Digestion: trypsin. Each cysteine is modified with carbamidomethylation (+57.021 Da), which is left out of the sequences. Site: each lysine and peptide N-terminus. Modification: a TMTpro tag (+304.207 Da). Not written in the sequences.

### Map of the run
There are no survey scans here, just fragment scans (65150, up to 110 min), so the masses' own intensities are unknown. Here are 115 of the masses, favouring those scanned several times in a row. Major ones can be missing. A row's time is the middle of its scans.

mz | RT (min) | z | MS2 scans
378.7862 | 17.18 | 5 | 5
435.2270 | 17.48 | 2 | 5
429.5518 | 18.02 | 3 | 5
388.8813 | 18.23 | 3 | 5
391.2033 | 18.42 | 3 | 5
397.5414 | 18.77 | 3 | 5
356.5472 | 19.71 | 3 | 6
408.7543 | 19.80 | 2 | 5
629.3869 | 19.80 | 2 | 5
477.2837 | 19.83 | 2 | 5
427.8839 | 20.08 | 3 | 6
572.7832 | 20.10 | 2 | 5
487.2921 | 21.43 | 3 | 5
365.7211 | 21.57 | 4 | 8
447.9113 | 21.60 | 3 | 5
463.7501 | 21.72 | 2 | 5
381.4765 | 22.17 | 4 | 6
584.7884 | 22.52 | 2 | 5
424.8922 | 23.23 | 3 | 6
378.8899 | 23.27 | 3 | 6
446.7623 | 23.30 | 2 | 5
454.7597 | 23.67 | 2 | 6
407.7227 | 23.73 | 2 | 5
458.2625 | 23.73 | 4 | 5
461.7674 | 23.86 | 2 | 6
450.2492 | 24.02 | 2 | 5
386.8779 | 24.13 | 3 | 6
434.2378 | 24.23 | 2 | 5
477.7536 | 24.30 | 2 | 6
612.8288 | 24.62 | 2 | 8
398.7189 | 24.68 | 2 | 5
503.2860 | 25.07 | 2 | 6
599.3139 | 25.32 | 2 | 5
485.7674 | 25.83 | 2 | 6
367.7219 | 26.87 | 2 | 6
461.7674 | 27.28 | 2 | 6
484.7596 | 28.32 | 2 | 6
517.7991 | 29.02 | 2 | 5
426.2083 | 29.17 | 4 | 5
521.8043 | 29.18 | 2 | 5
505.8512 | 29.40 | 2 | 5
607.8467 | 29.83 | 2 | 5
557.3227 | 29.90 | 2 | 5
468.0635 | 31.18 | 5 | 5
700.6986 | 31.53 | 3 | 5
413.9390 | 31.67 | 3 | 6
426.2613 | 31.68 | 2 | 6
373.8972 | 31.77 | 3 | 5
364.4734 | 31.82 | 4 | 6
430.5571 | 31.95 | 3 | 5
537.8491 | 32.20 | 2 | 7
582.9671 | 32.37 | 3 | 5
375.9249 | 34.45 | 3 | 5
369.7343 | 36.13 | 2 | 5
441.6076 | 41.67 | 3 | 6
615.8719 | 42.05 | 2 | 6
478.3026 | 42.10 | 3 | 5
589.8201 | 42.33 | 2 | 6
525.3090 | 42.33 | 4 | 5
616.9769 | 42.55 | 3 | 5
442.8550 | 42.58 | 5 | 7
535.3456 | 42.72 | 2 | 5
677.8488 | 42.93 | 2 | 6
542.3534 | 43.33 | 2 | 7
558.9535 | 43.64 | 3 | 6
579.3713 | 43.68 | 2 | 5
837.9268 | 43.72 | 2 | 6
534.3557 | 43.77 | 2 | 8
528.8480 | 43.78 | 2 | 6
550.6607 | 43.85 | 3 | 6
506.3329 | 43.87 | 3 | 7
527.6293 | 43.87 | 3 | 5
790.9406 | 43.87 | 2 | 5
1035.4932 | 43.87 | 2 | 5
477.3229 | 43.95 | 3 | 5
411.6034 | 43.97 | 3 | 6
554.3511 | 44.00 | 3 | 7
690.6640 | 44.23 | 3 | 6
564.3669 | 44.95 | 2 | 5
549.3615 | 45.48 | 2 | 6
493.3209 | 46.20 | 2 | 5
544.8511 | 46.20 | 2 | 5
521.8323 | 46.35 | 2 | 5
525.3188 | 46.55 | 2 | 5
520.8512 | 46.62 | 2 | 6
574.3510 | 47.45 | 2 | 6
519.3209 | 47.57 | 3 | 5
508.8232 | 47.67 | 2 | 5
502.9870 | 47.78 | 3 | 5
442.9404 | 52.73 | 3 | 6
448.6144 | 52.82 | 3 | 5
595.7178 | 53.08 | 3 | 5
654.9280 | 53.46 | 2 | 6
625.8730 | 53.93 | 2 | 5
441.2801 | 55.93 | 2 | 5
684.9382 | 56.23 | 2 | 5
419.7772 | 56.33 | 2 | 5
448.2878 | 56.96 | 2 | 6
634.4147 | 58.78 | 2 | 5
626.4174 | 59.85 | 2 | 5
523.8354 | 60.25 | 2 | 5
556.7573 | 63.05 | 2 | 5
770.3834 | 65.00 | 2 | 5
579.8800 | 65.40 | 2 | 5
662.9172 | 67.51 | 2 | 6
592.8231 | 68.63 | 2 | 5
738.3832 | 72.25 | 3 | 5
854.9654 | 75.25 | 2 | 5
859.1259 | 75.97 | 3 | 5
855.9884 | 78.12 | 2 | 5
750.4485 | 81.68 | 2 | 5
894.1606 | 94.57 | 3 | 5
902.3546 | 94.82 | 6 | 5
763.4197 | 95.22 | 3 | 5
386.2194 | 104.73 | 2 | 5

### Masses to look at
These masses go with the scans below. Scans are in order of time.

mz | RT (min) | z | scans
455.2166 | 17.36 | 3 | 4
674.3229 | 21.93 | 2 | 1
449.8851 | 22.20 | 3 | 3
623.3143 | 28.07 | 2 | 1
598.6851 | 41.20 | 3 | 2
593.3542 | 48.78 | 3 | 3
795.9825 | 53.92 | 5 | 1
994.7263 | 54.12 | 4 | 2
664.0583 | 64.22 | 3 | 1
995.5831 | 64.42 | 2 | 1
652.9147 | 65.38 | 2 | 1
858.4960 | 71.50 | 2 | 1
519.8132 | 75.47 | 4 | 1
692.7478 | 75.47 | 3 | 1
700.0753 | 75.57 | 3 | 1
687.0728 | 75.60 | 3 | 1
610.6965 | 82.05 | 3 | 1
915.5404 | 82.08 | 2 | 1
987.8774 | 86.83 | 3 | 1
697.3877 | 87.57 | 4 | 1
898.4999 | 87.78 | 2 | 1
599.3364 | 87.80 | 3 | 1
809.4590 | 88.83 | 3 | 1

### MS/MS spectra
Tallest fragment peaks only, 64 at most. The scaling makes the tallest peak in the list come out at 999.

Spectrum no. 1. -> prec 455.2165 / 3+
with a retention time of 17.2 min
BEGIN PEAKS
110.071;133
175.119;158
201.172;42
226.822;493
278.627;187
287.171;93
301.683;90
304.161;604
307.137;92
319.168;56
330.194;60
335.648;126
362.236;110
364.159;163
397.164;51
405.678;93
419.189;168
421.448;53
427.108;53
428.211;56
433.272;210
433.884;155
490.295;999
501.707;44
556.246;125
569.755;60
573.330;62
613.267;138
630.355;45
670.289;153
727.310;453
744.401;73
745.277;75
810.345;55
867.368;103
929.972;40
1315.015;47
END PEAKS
Peak identities: {"H immonium": 110.07, "y1+": 175.12, "y4++": 278.63, "y2+": 304.16, "y5++": 307.14, "y6++": 335.65, "b1+": 362.24, "y7++": 364.16, "y3+": 419.19, "b2+": 433.27, "p-CH4SO+++": 433.88, "b3+": 490.30, "y10++": 501.71, "y4+": 556.25, "b4-CH4SO+": 573.33, "y5+": 613.27, "b5-CH4SO+": 630.36, "y6+": 670.29, "y7+": 727.31, "y8-CH4SO+": 810.35, "y9-CH4SO+": 867.37}
Best hit: GAGM(+15.99)GGGHDER
Confidence in the match: 99%

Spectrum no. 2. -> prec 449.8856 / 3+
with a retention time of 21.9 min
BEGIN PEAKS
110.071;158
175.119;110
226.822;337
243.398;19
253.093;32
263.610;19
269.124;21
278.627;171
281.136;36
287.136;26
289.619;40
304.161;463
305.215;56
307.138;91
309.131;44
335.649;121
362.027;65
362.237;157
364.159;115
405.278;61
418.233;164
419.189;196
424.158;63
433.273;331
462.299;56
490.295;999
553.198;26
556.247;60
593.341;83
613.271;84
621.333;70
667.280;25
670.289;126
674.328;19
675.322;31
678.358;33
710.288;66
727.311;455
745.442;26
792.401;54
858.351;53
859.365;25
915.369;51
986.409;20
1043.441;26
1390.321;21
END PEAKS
Compared with scan 1, the neutral mass is about 15.99 Da lighter. Shared peaks include scan 1's y4+, y4++, y5+, y5++, y6+, y6++, y7+ and y7++.
Peak identities: {"H immonium": 110.07, "y1+": 175.12, "HD internal": 253.09, "y4++": 278.63, "y2-NH3+": 287.14, "y2+": 304.16, "whole tag": 305.22, "y5++": 307.14, "GGGH internal": 309.13, "y6++": 335.65, "b1+": 362.24, "y7++": 364.16, "a2+": 405.28, "y3+": 419.19, "b2+": 433.27, "a3+": 462.30, "b3+": 490.30, "y4+": 556.25, "a4+": 593.34, "y5+": 613.27, "b4+": 621.33, "y6+": 670.29, "b5+": 678.36, "y7-NH3+": 710.29, "y7+": 727.31, "b7+": 792.40, "y8+": 858.35, "y9+": 915.37, "y10+": 986.41}
Best hit: GAGMGGGHDER
Confidence in the match: 99%

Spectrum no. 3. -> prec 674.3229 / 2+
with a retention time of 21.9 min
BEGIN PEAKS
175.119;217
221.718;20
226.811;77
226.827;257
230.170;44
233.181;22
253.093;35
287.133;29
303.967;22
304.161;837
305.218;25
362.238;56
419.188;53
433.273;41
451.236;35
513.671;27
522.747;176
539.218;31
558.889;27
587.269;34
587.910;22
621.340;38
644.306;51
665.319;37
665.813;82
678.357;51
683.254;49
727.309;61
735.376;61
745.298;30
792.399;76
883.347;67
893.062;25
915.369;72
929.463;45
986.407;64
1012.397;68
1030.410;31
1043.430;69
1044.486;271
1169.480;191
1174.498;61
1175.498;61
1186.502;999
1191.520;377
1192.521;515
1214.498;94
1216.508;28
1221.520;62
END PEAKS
Same neutral mass as scan 2, in a different charge state and at about the same time. Shared peaks include that scan's b5+, b7+, y1+, y2+, y3+, y7+, y9+ and y10+.
Peak identities: {"y1+": 175.12, "HD internal": 253.09, "y2-NH3+": 287.13, "y2+": 304.16, "b1+": 362.24, "y3+": 419.19, "b2+": 433.27, "b9++": 522.75, "y4-NH3+": 539.22, "b10++": 587.27, "b4+": 621.34, "p-H2O++": 665.32, "p-NH3++": 665.81, "b5+": 678.36, "y7+": 727.31, "b6+": 735.38, "b7+": 792.40, "y9+": 915.37, "b8+": 929.46, "y10+": 986.41, "b9+": 1044.49}
Best hit: GAGMGGGHDER
Confidence in the match: 99%

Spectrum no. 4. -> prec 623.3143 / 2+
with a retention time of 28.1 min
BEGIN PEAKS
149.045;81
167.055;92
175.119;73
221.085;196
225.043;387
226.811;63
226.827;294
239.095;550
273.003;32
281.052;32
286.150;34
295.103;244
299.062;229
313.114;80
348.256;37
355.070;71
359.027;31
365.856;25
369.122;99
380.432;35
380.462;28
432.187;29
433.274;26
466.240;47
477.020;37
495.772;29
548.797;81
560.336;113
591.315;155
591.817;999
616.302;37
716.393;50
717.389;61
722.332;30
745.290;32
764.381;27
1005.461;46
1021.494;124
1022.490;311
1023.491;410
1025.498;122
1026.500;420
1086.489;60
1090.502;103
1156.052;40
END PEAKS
Peak identities: none
Best hit: not identified

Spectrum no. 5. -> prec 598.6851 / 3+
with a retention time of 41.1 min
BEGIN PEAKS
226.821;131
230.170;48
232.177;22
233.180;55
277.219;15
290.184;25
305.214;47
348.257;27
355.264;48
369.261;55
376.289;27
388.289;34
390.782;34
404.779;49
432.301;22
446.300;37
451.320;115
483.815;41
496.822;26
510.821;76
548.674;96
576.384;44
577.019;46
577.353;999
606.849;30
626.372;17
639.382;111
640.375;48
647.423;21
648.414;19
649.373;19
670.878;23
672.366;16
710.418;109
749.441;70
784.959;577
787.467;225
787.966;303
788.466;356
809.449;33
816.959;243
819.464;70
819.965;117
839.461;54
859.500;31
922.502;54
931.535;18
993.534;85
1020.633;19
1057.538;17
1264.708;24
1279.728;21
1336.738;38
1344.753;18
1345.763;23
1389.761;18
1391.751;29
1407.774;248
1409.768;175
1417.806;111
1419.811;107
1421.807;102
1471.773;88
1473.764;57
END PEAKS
Peak identities: {"whole tag": 305.21, "b1++": 369.26, "b2++": 404.78, "y1+": 451.32, "p-CH4SO+++": 577.35, "b6++": 606.85, "y3+": 639.38, "b7++": 672.37, "y4+": 710.42, "y5+": 839.46, "y6-CH4SO+": 922.50, "y7-CH4SO+": 993.53, "b4-CH4SO+": 1020.63, "y7+": 1057.54, "b7-CH4SO+": 1279.73}
Best hit: KAM(+15.99)EAGMK
Confidence in the match: 90%

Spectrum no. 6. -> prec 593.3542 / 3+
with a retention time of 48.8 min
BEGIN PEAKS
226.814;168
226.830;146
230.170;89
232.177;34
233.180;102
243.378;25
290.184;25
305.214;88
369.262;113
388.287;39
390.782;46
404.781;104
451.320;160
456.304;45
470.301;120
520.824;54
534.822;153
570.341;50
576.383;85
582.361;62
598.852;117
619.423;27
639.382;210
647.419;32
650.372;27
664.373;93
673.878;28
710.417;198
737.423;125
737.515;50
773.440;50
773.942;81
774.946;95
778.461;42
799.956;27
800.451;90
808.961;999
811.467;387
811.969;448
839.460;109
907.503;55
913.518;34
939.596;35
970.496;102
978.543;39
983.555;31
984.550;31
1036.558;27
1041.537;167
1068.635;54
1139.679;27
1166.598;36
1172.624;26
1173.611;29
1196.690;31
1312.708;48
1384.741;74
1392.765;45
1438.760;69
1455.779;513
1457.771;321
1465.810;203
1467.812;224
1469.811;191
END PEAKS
Relative to scan 5, this peptide measures about 15.99 Da lighter. Shared peaks include scan 5's b1++, b2++, y1+, y3+, y4+ and y5+. Moved by the same mass, divided by the ion's charge: scan 5's b6++ to 598.85, b7++ to 664.37, y7+ to 1041.54.
Peak identities: {"whole tag": 305.21, "b1++": 369.26, "b2++": 404.78, "y1+": 451.32, "b3++": 470.30, "b4++": 534.82, "b5++": 570.34, "y2+": 582.36, "b6++": 598.85, "y3+": 639.38, "b7++": 664.37, "y4+": 710.42, "b1+": 737.52, "y5+": 839.46, "b3+": 939.60, "y6+": 970.50, "y7+": 1041.54, "b4+": 1068.64, "b5+": 1139.68, "b6+": 1196.69}
Best hit: KAMEAGMK
Confidence in the match: 99%

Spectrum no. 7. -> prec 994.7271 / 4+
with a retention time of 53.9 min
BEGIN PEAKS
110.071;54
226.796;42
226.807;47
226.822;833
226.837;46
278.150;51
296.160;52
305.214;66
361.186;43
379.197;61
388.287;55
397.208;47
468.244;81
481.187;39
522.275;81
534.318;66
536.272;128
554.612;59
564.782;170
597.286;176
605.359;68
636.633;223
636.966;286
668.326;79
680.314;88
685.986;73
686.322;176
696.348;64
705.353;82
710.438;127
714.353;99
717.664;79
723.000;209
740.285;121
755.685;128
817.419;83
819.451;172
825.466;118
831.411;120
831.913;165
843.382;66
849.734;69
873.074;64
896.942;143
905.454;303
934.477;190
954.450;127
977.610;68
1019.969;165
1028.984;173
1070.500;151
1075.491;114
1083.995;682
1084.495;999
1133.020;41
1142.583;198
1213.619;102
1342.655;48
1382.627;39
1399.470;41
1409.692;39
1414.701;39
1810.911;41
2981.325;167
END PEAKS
Peak identities: {"H immonium": 110.07, "PPT-H2O internal": 278.15, "PPT internal": 296.16, "whole tag": 305.21, "PTTP internal": 397.21, "PPTTA internal": 468.24, "PHMD internal": 481.19, "b3+": 534.32, "b8++": 536.27, "b14+++": 554.61, "b9++": 564.78, "PPTTAE internal": 597.29, "b4+": 605.36, "b16+++": 636.63, "b16+++ isotope": 636.97, "b17+++": 680.31, "b12-H2O++": 705.35, "y4+": 710.44, "b12++": 714.35, "b18+++": 723.00, "PHMDMQ internal": 740.29, "b6+": 819.45, "y5+": 825.47, "b14++": 831.41, "b14++ isotope": 831.91, "b15++": 896.94, "y15++": 905.45, "b7+": 934.48, "b16++": 954.45, "b17++": 1019.97, "b18-NH3++": 1075.49, "b18++": 1084.00, "b18++ isotope": 1084.50, "y8+": 1142.58, "y9+": 1213.62, "y10+": 1342.66, "b12-H2O+": 1409.69}
Best hit: SAAAVDDHGPTTPHMDMQPPTTAEASTEDKTAS
Confidence in the match: 99%

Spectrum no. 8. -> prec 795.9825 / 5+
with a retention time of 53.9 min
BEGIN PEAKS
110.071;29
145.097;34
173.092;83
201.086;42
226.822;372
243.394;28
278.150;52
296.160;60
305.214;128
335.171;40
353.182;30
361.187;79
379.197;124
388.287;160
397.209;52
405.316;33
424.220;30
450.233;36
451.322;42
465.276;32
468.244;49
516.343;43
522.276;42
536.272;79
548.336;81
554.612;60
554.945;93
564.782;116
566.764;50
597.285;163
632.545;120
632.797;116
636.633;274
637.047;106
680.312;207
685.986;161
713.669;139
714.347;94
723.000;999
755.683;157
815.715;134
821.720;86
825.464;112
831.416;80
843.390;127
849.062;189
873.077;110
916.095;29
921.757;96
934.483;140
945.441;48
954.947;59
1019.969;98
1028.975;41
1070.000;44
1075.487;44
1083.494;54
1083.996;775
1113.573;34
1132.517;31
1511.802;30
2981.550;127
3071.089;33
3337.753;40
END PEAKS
Same neutral mass as scan 7, in a different charge state and at about the same time. Recurring here: that scan's b14++, b14+++, b16+++, b17++, b17+++, b18++, b18+++ and y5+.
Peak identities: {"H immonium": 110.07, "TA-CO internal": 145.10, "TA internal": 173.09, "AE internal": 201.09, "PPT-H2O internal": 278.15, "PPT internal": 296.16, "whole tag": 305.21, "PTTP internal": 397.21, "QPPT internal": 424.22, "PPTTA internal": 468.24, "b8++": 536.27, "DK internal": 548.34, "b14+++": 554.61, "b14+++ isotope": 554.95, "b9++": 564.78, "PPTTAE internal": 597.29, "b16+++": 636.63, "b17+++": 680.31, "b12++": 714.35, "b18+++": 723.00, "y5+": 825.46, "b14++": 831.42, "b24+++": 921.76, "b7+": 934.48, "b25+++": 945.44, "b17++": 1019.97, "b18-NH3++": 1075.49, "b18++": 1084.00, "b19++": 1132.52}
Best hit: SAAAVDDHGPTTPHMDMQPPTTAEASTEDKTAS
Confidence in the match: 90%

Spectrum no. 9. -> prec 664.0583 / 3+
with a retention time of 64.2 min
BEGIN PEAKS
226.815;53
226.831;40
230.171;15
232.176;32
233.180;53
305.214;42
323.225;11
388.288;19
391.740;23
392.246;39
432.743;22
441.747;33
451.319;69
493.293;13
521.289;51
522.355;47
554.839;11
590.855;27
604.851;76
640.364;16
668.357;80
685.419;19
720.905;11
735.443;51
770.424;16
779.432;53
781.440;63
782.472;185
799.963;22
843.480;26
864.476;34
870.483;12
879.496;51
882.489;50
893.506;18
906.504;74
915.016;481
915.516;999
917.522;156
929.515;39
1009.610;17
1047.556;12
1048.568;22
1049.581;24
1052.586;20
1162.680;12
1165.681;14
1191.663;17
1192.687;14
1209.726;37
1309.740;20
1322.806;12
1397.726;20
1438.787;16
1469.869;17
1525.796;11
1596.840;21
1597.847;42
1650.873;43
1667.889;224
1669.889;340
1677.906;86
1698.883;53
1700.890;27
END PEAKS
Peak identities: {"whole tag": 305.21, "y4++": 391.74, "b1+": 392.25, "y1+": 451.32, "a2+": 493.29, "b2+": 521.29, "y2+": 522.36, "y7++": 554.84, "b8++": 604.85, "a3+": 640.36, "b3+": 668.36, "y3+": 685.42, "y10++": 735.44, "b11++": 770.42, "b4+": 781.44, "y4+": 782.47, "y11++": 799.96, "b5-H2O+": 864.48, "b5+": 882.49, "y6+": 1009.61, "b7+": 1052.59, "b8-NH3+": 1191.66, "y8+": 1209.73, "y9+": 1322.81, "y10+": 1469.87}
Best hit: SEFITVARPYAK
Confidence in the match: 99%

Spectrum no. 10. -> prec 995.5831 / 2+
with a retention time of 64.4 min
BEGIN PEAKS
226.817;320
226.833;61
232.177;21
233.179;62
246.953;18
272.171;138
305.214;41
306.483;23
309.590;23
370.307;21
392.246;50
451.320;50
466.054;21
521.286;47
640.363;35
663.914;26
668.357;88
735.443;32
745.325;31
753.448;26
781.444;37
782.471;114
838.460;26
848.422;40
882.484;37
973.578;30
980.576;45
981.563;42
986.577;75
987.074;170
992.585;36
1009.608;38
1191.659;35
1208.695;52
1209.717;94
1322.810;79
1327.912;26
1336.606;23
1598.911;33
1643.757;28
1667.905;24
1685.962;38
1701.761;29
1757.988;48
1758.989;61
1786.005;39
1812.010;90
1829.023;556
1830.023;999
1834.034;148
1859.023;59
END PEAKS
Same neutral mass as scan 9, in a different charge state and at about the same time. Recurring here: scan 9's b4+, b5+, y1+, y4+, y6+, y8+, y9+ and y10++.
Peak identities: {"whole tag": 305.21, "b1+": 392.25, "y1+": 451.32, "b2+": 521.29, "a3+": 640.36, "b3+": 668.36, "y10++": 735.44, "a4+": 753.45, "b4+": 781.44, "y4+": 782.47, "b5+": 882.48, "b6+": 981.56, "p-H2O++": 986.58, "p-NH3++": 987.07, "y6-NH3+": 992.59, "y6+": 1009.61, "b8-NH3+": 1191.66, "b8+": 1208.70, "y8+": 1209.72, "y9+": 1322.81, "y11+": 1598.91}
Best hit: SEFITVARPYAK
Confidence in the match: 99%

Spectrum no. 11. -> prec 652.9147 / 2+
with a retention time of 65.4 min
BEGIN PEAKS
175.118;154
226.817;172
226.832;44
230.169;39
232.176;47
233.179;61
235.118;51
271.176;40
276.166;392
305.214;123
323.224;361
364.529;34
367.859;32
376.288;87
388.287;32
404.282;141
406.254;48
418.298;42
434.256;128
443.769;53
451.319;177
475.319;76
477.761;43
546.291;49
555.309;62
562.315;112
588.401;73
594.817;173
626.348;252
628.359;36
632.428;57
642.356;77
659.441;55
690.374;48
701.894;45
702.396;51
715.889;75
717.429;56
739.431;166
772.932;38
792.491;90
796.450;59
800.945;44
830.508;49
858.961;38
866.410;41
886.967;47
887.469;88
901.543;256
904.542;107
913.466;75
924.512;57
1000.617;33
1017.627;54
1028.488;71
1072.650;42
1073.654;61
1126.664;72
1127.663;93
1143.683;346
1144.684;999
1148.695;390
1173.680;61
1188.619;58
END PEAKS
Peak identities: {"y1+": 175.12, "y2-NH3+": 271.18, "whole tag": 305.21, "a1+": 376.29, "b1+": 404.28, "b2+": 475.32, "b3+": 588.40, "b4+": 659.44, "y7+": 717.43, "y8+": 830.51, "y9+": 901.54, "b7+": 904.54, "b8+": 1017.63}
Best hit: VAIASTGIIR
Confidence in the match: 99%

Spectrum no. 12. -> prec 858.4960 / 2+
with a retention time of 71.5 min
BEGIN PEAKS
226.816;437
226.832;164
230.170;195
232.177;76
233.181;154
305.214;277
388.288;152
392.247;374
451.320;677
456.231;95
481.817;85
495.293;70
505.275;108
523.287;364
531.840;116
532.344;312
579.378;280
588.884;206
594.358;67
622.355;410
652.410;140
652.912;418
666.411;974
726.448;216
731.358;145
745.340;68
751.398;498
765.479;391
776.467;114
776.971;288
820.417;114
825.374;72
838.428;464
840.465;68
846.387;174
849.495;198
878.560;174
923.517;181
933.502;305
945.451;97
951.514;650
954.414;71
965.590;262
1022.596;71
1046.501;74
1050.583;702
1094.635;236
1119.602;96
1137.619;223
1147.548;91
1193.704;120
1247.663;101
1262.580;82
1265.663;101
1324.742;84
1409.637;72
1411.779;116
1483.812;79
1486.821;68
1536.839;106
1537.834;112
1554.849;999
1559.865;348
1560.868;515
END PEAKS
Peak identities: {"whole tag": 305.21, "b1+": 392.25, "y1+": 451.32, "a2+": 495.29, "b2-H2O+": 505.28, "b2+": 523.29, "y2+": 579.38, "a3+": 594.36, "b3+": 622.36, "y3+": 666.41, "b4+": 751.40, "y4+": 765.48, "b5-H2O+": 820.42, "b5+": 838.43, "p-H2O++": 849.50, "y5+": 878.56, "a6+": 923.52, "b6-H2O+": 933.50, "b6+": 951.51, "y6+": 965.59, "b7+": 1050.58, "y7+": 1094.64, "b8-H2O+": 1119.60, "b8+": 1137.62, "y8+": 1193.70, "b9-H2O+": 1247.66, "b9+": 1265.66, "y9+": 1324.74}
Best hit: SMVESLVSQK
Confidence in the match: 99%
Probably co-isolated: GKPATLQFTPTANSFDTTVDFQGSHR, 4+, precursor 858.70. Ions: y4+ 456.23, y6+ 731.36, y7+ 846.39, y8+ 945.45, y9+ 1046.50, y10+ 1147.55, y11+ 1262.58, y12+ 1409.64

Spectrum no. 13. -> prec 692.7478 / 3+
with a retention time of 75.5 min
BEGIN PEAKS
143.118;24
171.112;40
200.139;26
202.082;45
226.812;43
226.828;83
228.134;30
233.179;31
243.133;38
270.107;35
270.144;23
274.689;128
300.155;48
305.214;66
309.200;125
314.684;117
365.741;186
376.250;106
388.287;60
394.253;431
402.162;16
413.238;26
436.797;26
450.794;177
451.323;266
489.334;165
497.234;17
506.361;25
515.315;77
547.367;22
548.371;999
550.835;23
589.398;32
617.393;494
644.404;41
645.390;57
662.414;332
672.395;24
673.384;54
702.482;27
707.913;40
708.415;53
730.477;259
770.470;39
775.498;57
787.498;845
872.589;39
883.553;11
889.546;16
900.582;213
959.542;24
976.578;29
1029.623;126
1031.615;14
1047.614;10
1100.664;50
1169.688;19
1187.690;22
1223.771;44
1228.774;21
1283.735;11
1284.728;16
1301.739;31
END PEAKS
Peak identities: {"LG-CO internal": 143.12, "LG internal": 171.11, "NI-CO internal": 200.14, "SN internal": 202.08, "NI internal": 228.13, "IE internal": 243.13, "y2++": 274.69, "GIE internal": 300.16, "whole tag": 305.21, "b1+": 376.25, "EASN internal": 402.16, "LGIE internal": 413.24, "y1+": 451.32, "b2+": 489.33, "y2+": 548.37, "a3+": 589.40, "b3+": 617.39, "y3-H2O+": 644.40, "y3-NH3+": 645.39, "y3+": 662.41, "a4+": 702.48, "b4+": 730.48, "b5-NH3+": 770.47, "y4+": 775.50, "b5+": 787.50, "a6+": 872.59, "b6-NH3+": 883.55, "y5+": 889.55, "b6+": 900.58, "y6-NH3+": 959.54, "y6+": 976.58, "b7+": 1029.62, "y7+": 1047.61, "b8+": 1100.66, "b9-H2O+": 1169.69, "b9+": 1187.69, "b10-H2O+": 1283.74, "b10-H2O+ isotope": 1284.73, "b10+": 1301.74}
Best hit: ALQLGIEASNINPK
Confidence in the match: 99%

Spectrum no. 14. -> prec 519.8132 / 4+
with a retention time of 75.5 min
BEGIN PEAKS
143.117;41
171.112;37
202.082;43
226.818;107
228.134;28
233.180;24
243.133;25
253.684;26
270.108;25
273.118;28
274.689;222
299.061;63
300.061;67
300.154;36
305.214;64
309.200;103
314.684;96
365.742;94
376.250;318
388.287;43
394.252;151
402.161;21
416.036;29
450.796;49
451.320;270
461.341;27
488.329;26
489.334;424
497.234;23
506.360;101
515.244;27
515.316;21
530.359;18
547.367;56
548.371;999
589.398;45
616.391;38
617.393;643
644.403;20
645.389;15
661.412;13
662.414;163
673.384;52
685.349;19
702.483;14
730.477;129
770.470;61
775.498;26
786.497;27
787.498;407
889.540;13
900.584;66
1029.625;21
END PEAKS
The same neutral mass as scan 13, in a different charge state and at about the same time. Shared peaks include scan 13's b6+, b7+, y1+, y2+, y2++, y3+, y4+ and y5+.
Peak identities: {"LG-CO internal": 143.12, "LG internal": 171.11, "SN internal": 202.08, "NI internal": 228.13, "IE internal": 243.13, "ASN internal": 273.12, "y2++": 274.69, "GIE internal": 300.15, "whole tag": 305.21, "b1+": 376.25, "EASN internal": 402.16, "y1+": 451.32, "a2+": 461.34, "b2+": 489.33, "y2-H2O+": 530.36, "y2+": 548.37, "a3+": 589.40, "b3+": 617.39, "y3-H2O+": 644.40, "y3-NH3+": 645.39, "y3+": 662.41, "a4+": 702.48, "b4+": 730.48, "b5-NH3+": 770.47, "y4+": 775.50, "b5+": 787.50, "y5+": 889.54, "b6+": 900.58, "b7+": 1029.63}
Best hit: ALQLGIEASNINPK
Confidence in the match: 99%

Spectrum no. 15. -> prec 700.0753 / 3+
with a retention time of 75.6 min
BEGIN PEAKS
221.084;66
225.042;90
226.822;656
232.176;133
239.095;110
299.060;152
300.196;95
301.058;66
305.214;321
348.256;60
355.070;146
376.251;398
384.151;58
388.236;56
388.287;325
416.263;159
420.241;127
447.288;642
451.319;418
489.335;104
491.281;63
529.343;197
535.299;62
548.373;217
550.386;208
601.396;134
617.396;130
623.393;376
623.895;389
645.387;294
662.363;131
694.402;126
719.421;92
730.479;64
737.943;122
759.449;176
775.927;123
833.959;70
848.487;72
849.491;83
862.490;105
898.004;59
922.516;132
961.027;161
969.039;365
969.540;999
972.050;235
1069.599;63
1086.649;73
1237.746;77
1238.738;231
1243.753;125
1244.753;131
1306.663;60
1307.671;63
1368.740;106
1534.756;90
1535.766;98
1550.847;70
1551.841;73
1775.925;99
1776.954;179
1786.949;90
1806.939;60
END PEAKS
Peak identities: none
Best hit: unassigned

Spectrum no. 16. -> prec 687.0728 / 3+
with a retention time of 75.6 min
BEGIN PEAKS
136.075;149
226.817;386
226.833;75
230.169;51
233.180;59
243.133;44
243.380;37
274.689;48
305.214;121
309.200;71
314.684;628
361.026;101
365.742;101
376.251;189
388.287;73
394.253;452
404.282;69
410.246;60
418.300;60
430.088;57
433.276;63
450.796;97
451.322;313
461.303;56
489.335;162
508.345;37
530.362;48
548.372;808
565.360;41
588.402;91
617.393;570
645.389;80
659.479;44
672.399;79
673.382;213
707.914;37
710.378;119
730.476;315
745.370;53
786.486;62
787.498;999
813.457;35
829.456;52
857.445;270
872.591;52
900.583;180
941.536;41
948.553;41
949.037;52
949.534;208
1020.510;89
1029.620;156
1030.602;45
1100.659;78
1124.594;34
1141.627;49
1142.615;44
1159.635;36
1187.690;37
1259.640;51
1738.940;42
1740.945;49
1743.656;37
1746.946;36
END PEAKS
Relative to scan 13, this peptide measures about 17.03 Da lighter. Recurring here: scan 13's b5+, b6+, b7+, b8+, b9+, y1+, y2+ and y2++. Moved by the same mass: that scan's y3+ to 645.39.
Peak identities: {"IE internal": 243.13, "y2++": 274.69, "whole tag": 305.21, "y3-NH3++": 314.68, "b1+": 376.25, "y1+": 451.32, "b2+": 489.34, "y2-H2O+": 530.36, "y2+": 548.37, "b3+": 617.39, "y3+": 645.39, "b4+": 730.48, "b5+": 787.50, "a6+": 872.59, "b6+": 900.58, "y6-H2O+": 941.54, "b7+": 1029.62, "b8+": 1100.66, "y8+": 1159.64, "b9+": 1187.69}
Best hit: ALQLGIEASNIN(-17.03)PK
Confidence in the match: 65%
Competing matches: ALQLGIEASN(-17.03)INPK (confidence 10%)

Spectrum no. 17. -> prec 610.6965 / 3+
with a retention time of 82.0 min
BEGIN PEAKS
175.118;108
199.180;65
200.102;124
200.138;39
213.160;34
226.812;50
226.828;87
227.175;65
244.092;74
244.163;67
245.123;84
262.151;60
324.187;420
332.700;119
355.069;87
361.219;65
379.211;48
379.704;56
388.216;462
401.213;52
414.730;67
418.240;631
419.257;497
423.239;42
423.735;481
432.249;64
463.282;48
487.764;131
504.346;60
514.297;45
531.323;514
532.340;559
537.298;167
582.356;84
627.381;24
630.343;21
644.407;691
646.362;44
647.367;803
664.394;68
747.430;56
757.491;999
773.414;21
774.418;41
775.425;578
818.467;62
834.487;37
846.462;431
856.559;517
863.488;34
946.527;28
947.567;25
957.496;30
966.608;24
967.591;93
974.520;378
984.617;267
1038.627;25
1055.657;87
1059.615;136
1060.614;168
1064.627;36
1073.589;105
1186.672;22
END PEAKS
Peak identities: {"y1+": 175.12, "IL-CO internal": 199.18, "QA internal": 200.10, "VI internal": 213.16, "IL internal": 227.18, "DQ internal": 244.09, "y2-NH3+": 245.12, "y2+": 262.15, "y3+": 361.22, "y4-NH3+": 401.21, "y4+": 418.24, "b1+": 419.26, "a2+": 504.35, "y5-NH3+": 514.30, "y5+": 531.32, "b2+": 532.34, "y6-NH3+": 627.38, "b3-NH3+": 630.34, "y6+": 644.41, "b3+": 647.37, "a4+": 747.43, "y7+": 757.49, "b4+": 775.43, "a5+": 818.47, "b5+": 846.46, "y8+": 856.56, "a6+": 946.53, "b6-NH3+": 957.50, "y9-H2O+": 966.61, "y9-NH3+": 967.59, "b6+": 974.52, "y9+": 984.62, "y10-NH3+": 1038.63, "y10+": 1055.66, "b7+": 1073.59, "b8+": 1186.67}
Best hit: NLDQAQVILLGVSR
Confidence in the match: 99%

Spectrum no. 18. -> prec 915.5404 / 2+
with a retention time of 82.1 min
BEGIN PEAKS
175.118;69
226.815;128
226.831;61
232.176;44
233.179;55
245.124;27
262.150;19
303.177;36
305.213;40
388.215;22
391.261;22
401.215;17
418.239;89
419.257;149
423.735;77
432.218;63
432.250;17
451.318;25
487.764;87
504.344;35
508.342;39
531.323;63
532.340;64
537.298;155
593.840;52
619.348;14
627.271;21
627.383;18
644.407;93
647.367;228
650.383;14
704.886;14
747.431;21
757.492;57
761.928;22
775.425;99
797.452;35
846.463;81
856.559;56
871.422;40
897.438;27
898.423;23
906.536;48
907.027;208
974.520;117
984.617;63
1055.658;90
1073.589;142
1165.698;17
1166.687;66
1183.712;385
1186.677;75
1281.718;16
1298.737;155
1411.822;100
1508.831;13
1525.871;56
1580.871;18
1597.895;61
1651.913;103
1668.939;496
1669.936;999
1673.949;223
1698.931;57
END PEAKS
Same neutral mass as scan 17, at another charge and at about the same time. The peaks in common include scan 17's y2+, y4+, y5+, y6+, y7+, y8+, y9+ and y10+.
Peak identities: {"y1+": 175.12, "y2-NH3+": 245.12, "y2+": 262.15, "whole tag": 305.21, "a1+": 391.26, "y4-NH3+": 401.22, "y4+": 418.24, "b1+": 419.26, "a2+": 504.34, "y5+": 531.32, "b2+": 532.34, "y6-NH3+": 627.38, "y6+": 644.41, "b3+": 647.37, "a4+": 747.43, "y7+": 757.49, "b4+": 775.43, "b5+": 846.46, "y8+": 856.56, "p-H2O++": 906.54, "p-NH3++": 907.03, "b6+": 974.52, "y9+": 984.62, "y10+": 1055.66, "b7+": 1073.59, "y11-H2O+": 1165.70, "y11-NH3+": 1166.69, "y11+": 1183.71, "b8+": 1186.68, "y12-NH3+": 1281.72, "y12+": 1298.74, "y13+": 1411.82}
Best hit: NLDQAQVILLGVSR
Confidence in the match: 99%

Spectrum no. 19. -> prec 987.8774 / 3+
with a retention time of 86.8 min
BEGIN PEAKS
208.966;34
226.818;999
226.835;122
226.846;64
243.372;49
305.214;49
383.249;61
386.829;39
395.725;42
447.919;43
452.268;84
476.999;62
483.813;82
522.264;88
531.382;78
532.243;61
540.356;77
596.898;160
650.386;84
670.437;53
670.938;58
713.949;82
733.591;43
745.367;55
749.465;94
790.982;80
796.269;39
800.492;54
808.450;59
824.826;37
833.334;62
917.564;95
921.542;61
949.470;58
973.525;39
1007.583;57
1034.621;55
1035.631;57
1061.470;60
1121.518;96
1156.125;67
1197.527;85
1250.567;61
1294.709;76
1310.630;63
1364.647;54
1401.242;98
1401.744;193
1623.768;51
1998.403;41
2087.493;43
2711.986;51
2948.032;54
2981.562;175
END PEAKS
Peak identities: {"whole tag": 305.21, "b3++": 483.81, "y4+": 522.26, "b4++": 540.36, "b5++": 596.90, "b6++": 670.44, "b6++ isotope": 670.94, "b7++": 713.95, "b8++": 749.47, "b9-H2O++": 790.98, "y8+": 949.47, "y10+": 1121.52, "y11+": 1250.57}
Best hit: KQTLLFSATLEGDAIQDFAER
Confidence in the match: 99%

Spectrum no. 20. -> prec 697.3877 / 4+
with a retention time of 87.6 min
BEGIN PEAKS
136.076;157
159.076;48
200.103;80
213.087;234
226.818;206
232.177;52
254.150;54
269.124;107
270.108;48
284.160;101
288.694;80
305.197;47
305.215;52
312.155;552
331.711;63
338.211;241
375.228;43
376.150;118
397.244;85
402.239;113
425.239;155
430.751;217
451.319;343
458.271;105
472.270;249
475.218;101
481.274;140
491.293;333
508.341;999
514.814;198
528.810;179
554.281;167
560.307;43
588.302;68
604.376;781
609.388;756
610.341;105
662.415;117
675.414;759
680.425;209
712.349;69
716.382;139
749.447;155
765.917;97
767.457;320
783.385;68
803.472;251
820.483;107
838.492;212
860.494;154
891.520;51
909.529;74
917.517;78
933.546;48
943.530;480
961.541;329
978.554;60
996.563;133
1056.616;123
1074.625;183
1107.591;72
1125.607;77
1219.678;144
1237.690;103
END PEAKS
Peak identities: {"Y immonium": 136.08, "GT internal": 159.08, "AQ internal": 200.10, "PD internal": 213.09, "y3++": 305.20, "whole tag": 305.22, "PDV internal": 312.16, "y4-H2O++": 331.71, "y5-H2O++": 375.23, "YPD internal": 376.15, "PDVI internal": 425.24, "y1+": 451.32, "YPDV internal": 475.22, "b1+": 491.29, "y2+": 508.34, "PDVIE internal": 554.28, "b2+": 604.38, "y3+": 609.39, "y4-H2O+": 662.42, "b3+": 675.41, "y4+": 680.43, "y5-H2O+": 749.45, "y5+": 767.46, "b4+": 803.47, "y6-H2O+": 820.48, "y6+": 838.49, "b5+": 860.49, "y7-H2O+": 891.52, "y7+": 909.53, "a6+": 933.55, "b6-H2O+": 943.53, "b6+": 961.54, "y8-H2O+": 978.55, "y8+": 996.56, "b7-H2O+": 1056.62, "b7+": 1074.63, "y9-H2O+": 1107.59, "y9+": 1125.61, "b8-H2O+": 1219.68, "b8+": 1237.69}
Best hit: WLAQGTIYPDVIESAASATGK
Confidence in the match: 99%

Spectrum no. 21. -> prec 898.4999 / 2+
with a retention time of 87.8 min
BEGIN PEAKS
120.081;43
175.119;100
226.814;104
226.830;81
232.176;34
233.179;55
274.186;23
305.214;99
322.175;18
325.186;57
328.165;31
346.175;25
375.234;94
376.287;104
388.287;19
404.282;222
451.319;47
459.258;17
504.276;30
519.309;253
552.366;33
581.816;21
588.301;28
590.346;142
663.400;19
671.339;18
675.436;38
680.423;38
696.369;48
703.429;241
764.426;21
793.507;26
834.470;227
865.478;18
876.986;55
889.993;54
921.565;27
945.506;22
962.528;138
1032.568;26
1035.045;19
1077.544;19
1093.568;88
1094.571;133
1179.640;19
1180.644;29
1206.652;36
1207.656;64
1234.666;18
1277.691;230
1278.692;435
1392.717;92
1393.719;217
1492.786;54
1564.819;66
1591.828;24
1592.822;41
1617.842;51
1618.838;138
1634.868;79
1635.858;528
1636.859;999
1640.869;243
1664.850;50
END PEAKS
Peak identities: {"F immonium": 120.08, "y1+": 175.12, "y2+": 274.19, "whole tag": 305.21, "PTF-H2O internal": 328.17, "PTF internal": 346.18, "y3+": 375.23, "a1+": 376.29, "b1+": 404.28, "PTFI internal": 459.26, "y4+": 504.28, "b2+": 519.31, "PTFIE internal": 588.30, "b3+": 590.35, "a4+": 675.44, "b4+": 703.43, "y6+": 764.43, "b5+": 834.47, "y7+": 865.48, "p-NH3++": 889.99, "y8-NH3+": 945.51, "y8+": 962.53, "b7+": 1032.57, "y9+": 1093.57, "b8+": 1179.64, "y10+": 1206.65, "y11+": 1277.69, "y12+": 1392.72}
Best hit: VDAIMPTFIETVR
Confidence in the match: 99%

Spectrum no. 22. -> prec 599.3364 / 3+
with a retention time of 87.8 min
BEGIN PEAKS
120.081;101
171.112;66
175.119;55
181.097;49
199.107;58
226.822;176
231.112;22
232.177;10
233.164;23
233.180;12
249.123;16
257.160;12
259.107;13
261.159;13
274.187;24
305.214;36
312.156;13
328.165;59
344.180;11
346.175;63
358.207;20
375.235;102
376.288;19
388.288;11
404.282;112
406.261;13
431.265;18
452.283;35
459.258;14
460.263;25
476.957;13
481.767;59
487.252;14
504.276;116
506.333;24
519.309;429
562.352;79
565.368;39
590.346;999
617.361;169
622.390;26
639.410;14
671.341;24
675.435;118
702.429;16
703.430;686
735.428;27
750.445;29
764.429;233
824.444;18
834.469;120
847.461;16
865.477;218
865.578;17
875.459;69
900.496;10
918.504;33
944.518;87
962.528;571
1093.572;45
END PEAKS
The same neutral mass as scan 21, in a different charge state and at about the same time. Shared peaks include that scan's y1+, y2+, y3+, y4+, y6+, y7+, y8+ and y9+.
Peak identities: {"F immonium": 120.08, "PT-CO internal": 171.11, "y1+": 175.12, "PT-H2O internal": 181.10, "PT internal": 199.11, "TF-H2O internal": 231.11, "FI-CO internal": 233.16, "TF internal": 249.12, "y2-NH3+": 257.16, "FI internal": 261.16, "y2+": 274.19, "whole tag": 305.21, "PTF-H2O internal": 328.17, "IET internal": 344.18, "PTF internal": 346.18, "y3-NH3+": 358.21, "y3+": 375.24, "a1+": 376.29, "b1+": 404.28, "PTFI internal": 459.26, "y8++": 481.77, "y4-NH3+": 487.25, "y4+": 504.28, "b2+": 519.31, "a3+": 562.35, "b3+": 590.35, "y5+": 617.36, "a4+": 675.44, "b4+": 703.43, "y6+": 764.43, "b5+": 834.47, "y7-H2O+": 847.46, "y7+": 865.48, "y8-H2O+": 944.52, "y8+": 962.53, "y9+": 1093.57}
Best hit: VDAIMPTFIETVR
Confidence in the match: 99%

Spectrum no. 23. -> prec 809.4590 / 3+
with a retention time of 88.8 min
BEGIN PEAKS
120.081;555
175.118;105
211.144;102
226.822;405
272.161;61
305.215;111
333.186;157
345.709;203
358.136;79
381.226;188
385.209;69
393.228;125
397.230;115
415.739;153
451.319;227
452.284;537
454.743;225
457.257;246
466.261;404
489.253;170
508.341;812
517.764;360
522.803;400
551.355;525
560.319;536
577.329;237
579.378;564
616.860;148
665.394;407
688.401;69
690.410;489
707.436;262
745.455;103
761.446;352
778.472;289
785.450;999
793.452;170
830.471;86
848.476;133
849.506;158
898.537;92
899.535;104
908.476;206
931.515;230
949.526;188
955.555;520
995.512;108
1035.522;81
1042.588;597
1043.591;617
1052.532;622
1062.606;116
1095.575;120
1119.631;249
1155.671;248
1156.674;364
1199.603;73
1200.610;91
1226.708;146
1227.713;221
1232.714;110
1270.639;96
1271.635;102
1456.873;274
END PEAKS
Peak identities: {"SAI internal": 272.16, "whole tag": 305.22, "y4-NH3++": 345.71, "y5-NH3++": 381.23, "GLVD internal": 385.21, "y1+": 451.32, "y2+": 508.34, "b3+": 577.33, "y3+": 579.38, "b4+": 690.41, "y4+": 707.44, "b5+": 761.45, "y5+": 778.47, "b6-H2O+": 830.47, "b6+": 848.48, "y6+": 849.51, "b7-H2O+": 931.52, "b7+": 949.53, "b8+": 1062.61, "y8+": 1095.58, "b9+": 1119.63, "b10+": 1232.71}
Best hit: NSAIASTIGLVDMAAQAGK
Confidence in the match: 99%
Probably co-isolated: FVNQDSGFALSGLPLIESAR, 3+, precursor 809.11. Ions: y1+ 175.12, y3+ 333.19, b3+ 665.39, y6+ 688.40, y7+ 785.45, b4+ 793.45, y8+ 898.54, b5+ 908.48, y9+ 955.56, b6+ 995.51, y10+ 1042.59, b7+ 1052.53, y11+ 1155.67, b8+ 1199.60, y12+ 1226.71, b9+ 1270.64

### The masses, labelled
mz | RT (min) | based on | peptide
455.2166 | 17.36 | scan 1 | GAGM(+15.99)GGGHDER
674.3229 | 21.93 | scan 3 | GAGMGGGHDER
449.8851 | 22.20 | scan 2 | GAGMGGGHDER
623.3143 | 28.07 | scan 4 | no label
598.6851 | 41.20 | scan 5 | KAM(+15.99)EAGMK
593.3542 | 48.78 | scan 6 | KAMEAGMK
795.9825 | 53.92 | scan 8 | SAAAVDDHGPTTPHMDMQPPTTAEASTEDKTAS
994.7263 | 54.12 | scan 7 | SAAAVDDHGPTTPHMDMQPPTTAEASTEDKTAS
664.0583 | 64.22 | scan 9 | SEFITVARPYAK
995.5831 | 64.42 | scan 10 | SEFITVARPYAK
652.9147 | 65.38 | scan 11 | VAIASTGIIR
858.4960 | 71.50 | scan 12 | SMVESLVSQK
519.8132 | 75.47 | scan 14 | ALQLGIEASNINPK
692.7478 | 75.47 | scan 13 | ALQLGIEASNINPK
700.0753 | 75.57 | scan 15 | no label
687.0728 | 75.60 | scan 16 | ALQLGIEASNIN(-17.03)PK (uncertain)
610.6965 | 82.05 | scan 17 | NLDQAQVILLGVSR
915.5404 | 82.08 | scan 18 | NLDQAQVILLGVSR
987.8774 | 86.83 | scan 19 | KQTLLFSATLEGDAIQDFAER
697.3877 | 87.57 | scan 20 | WLAQGTIYPDVIESAASATGK
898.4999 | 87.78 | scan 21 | VDAIMPTFIETVR
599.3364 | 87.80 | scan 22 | VDAIMPTFIETVR
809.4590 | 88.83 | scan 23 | NSAIASTIGLVDMAAQAGK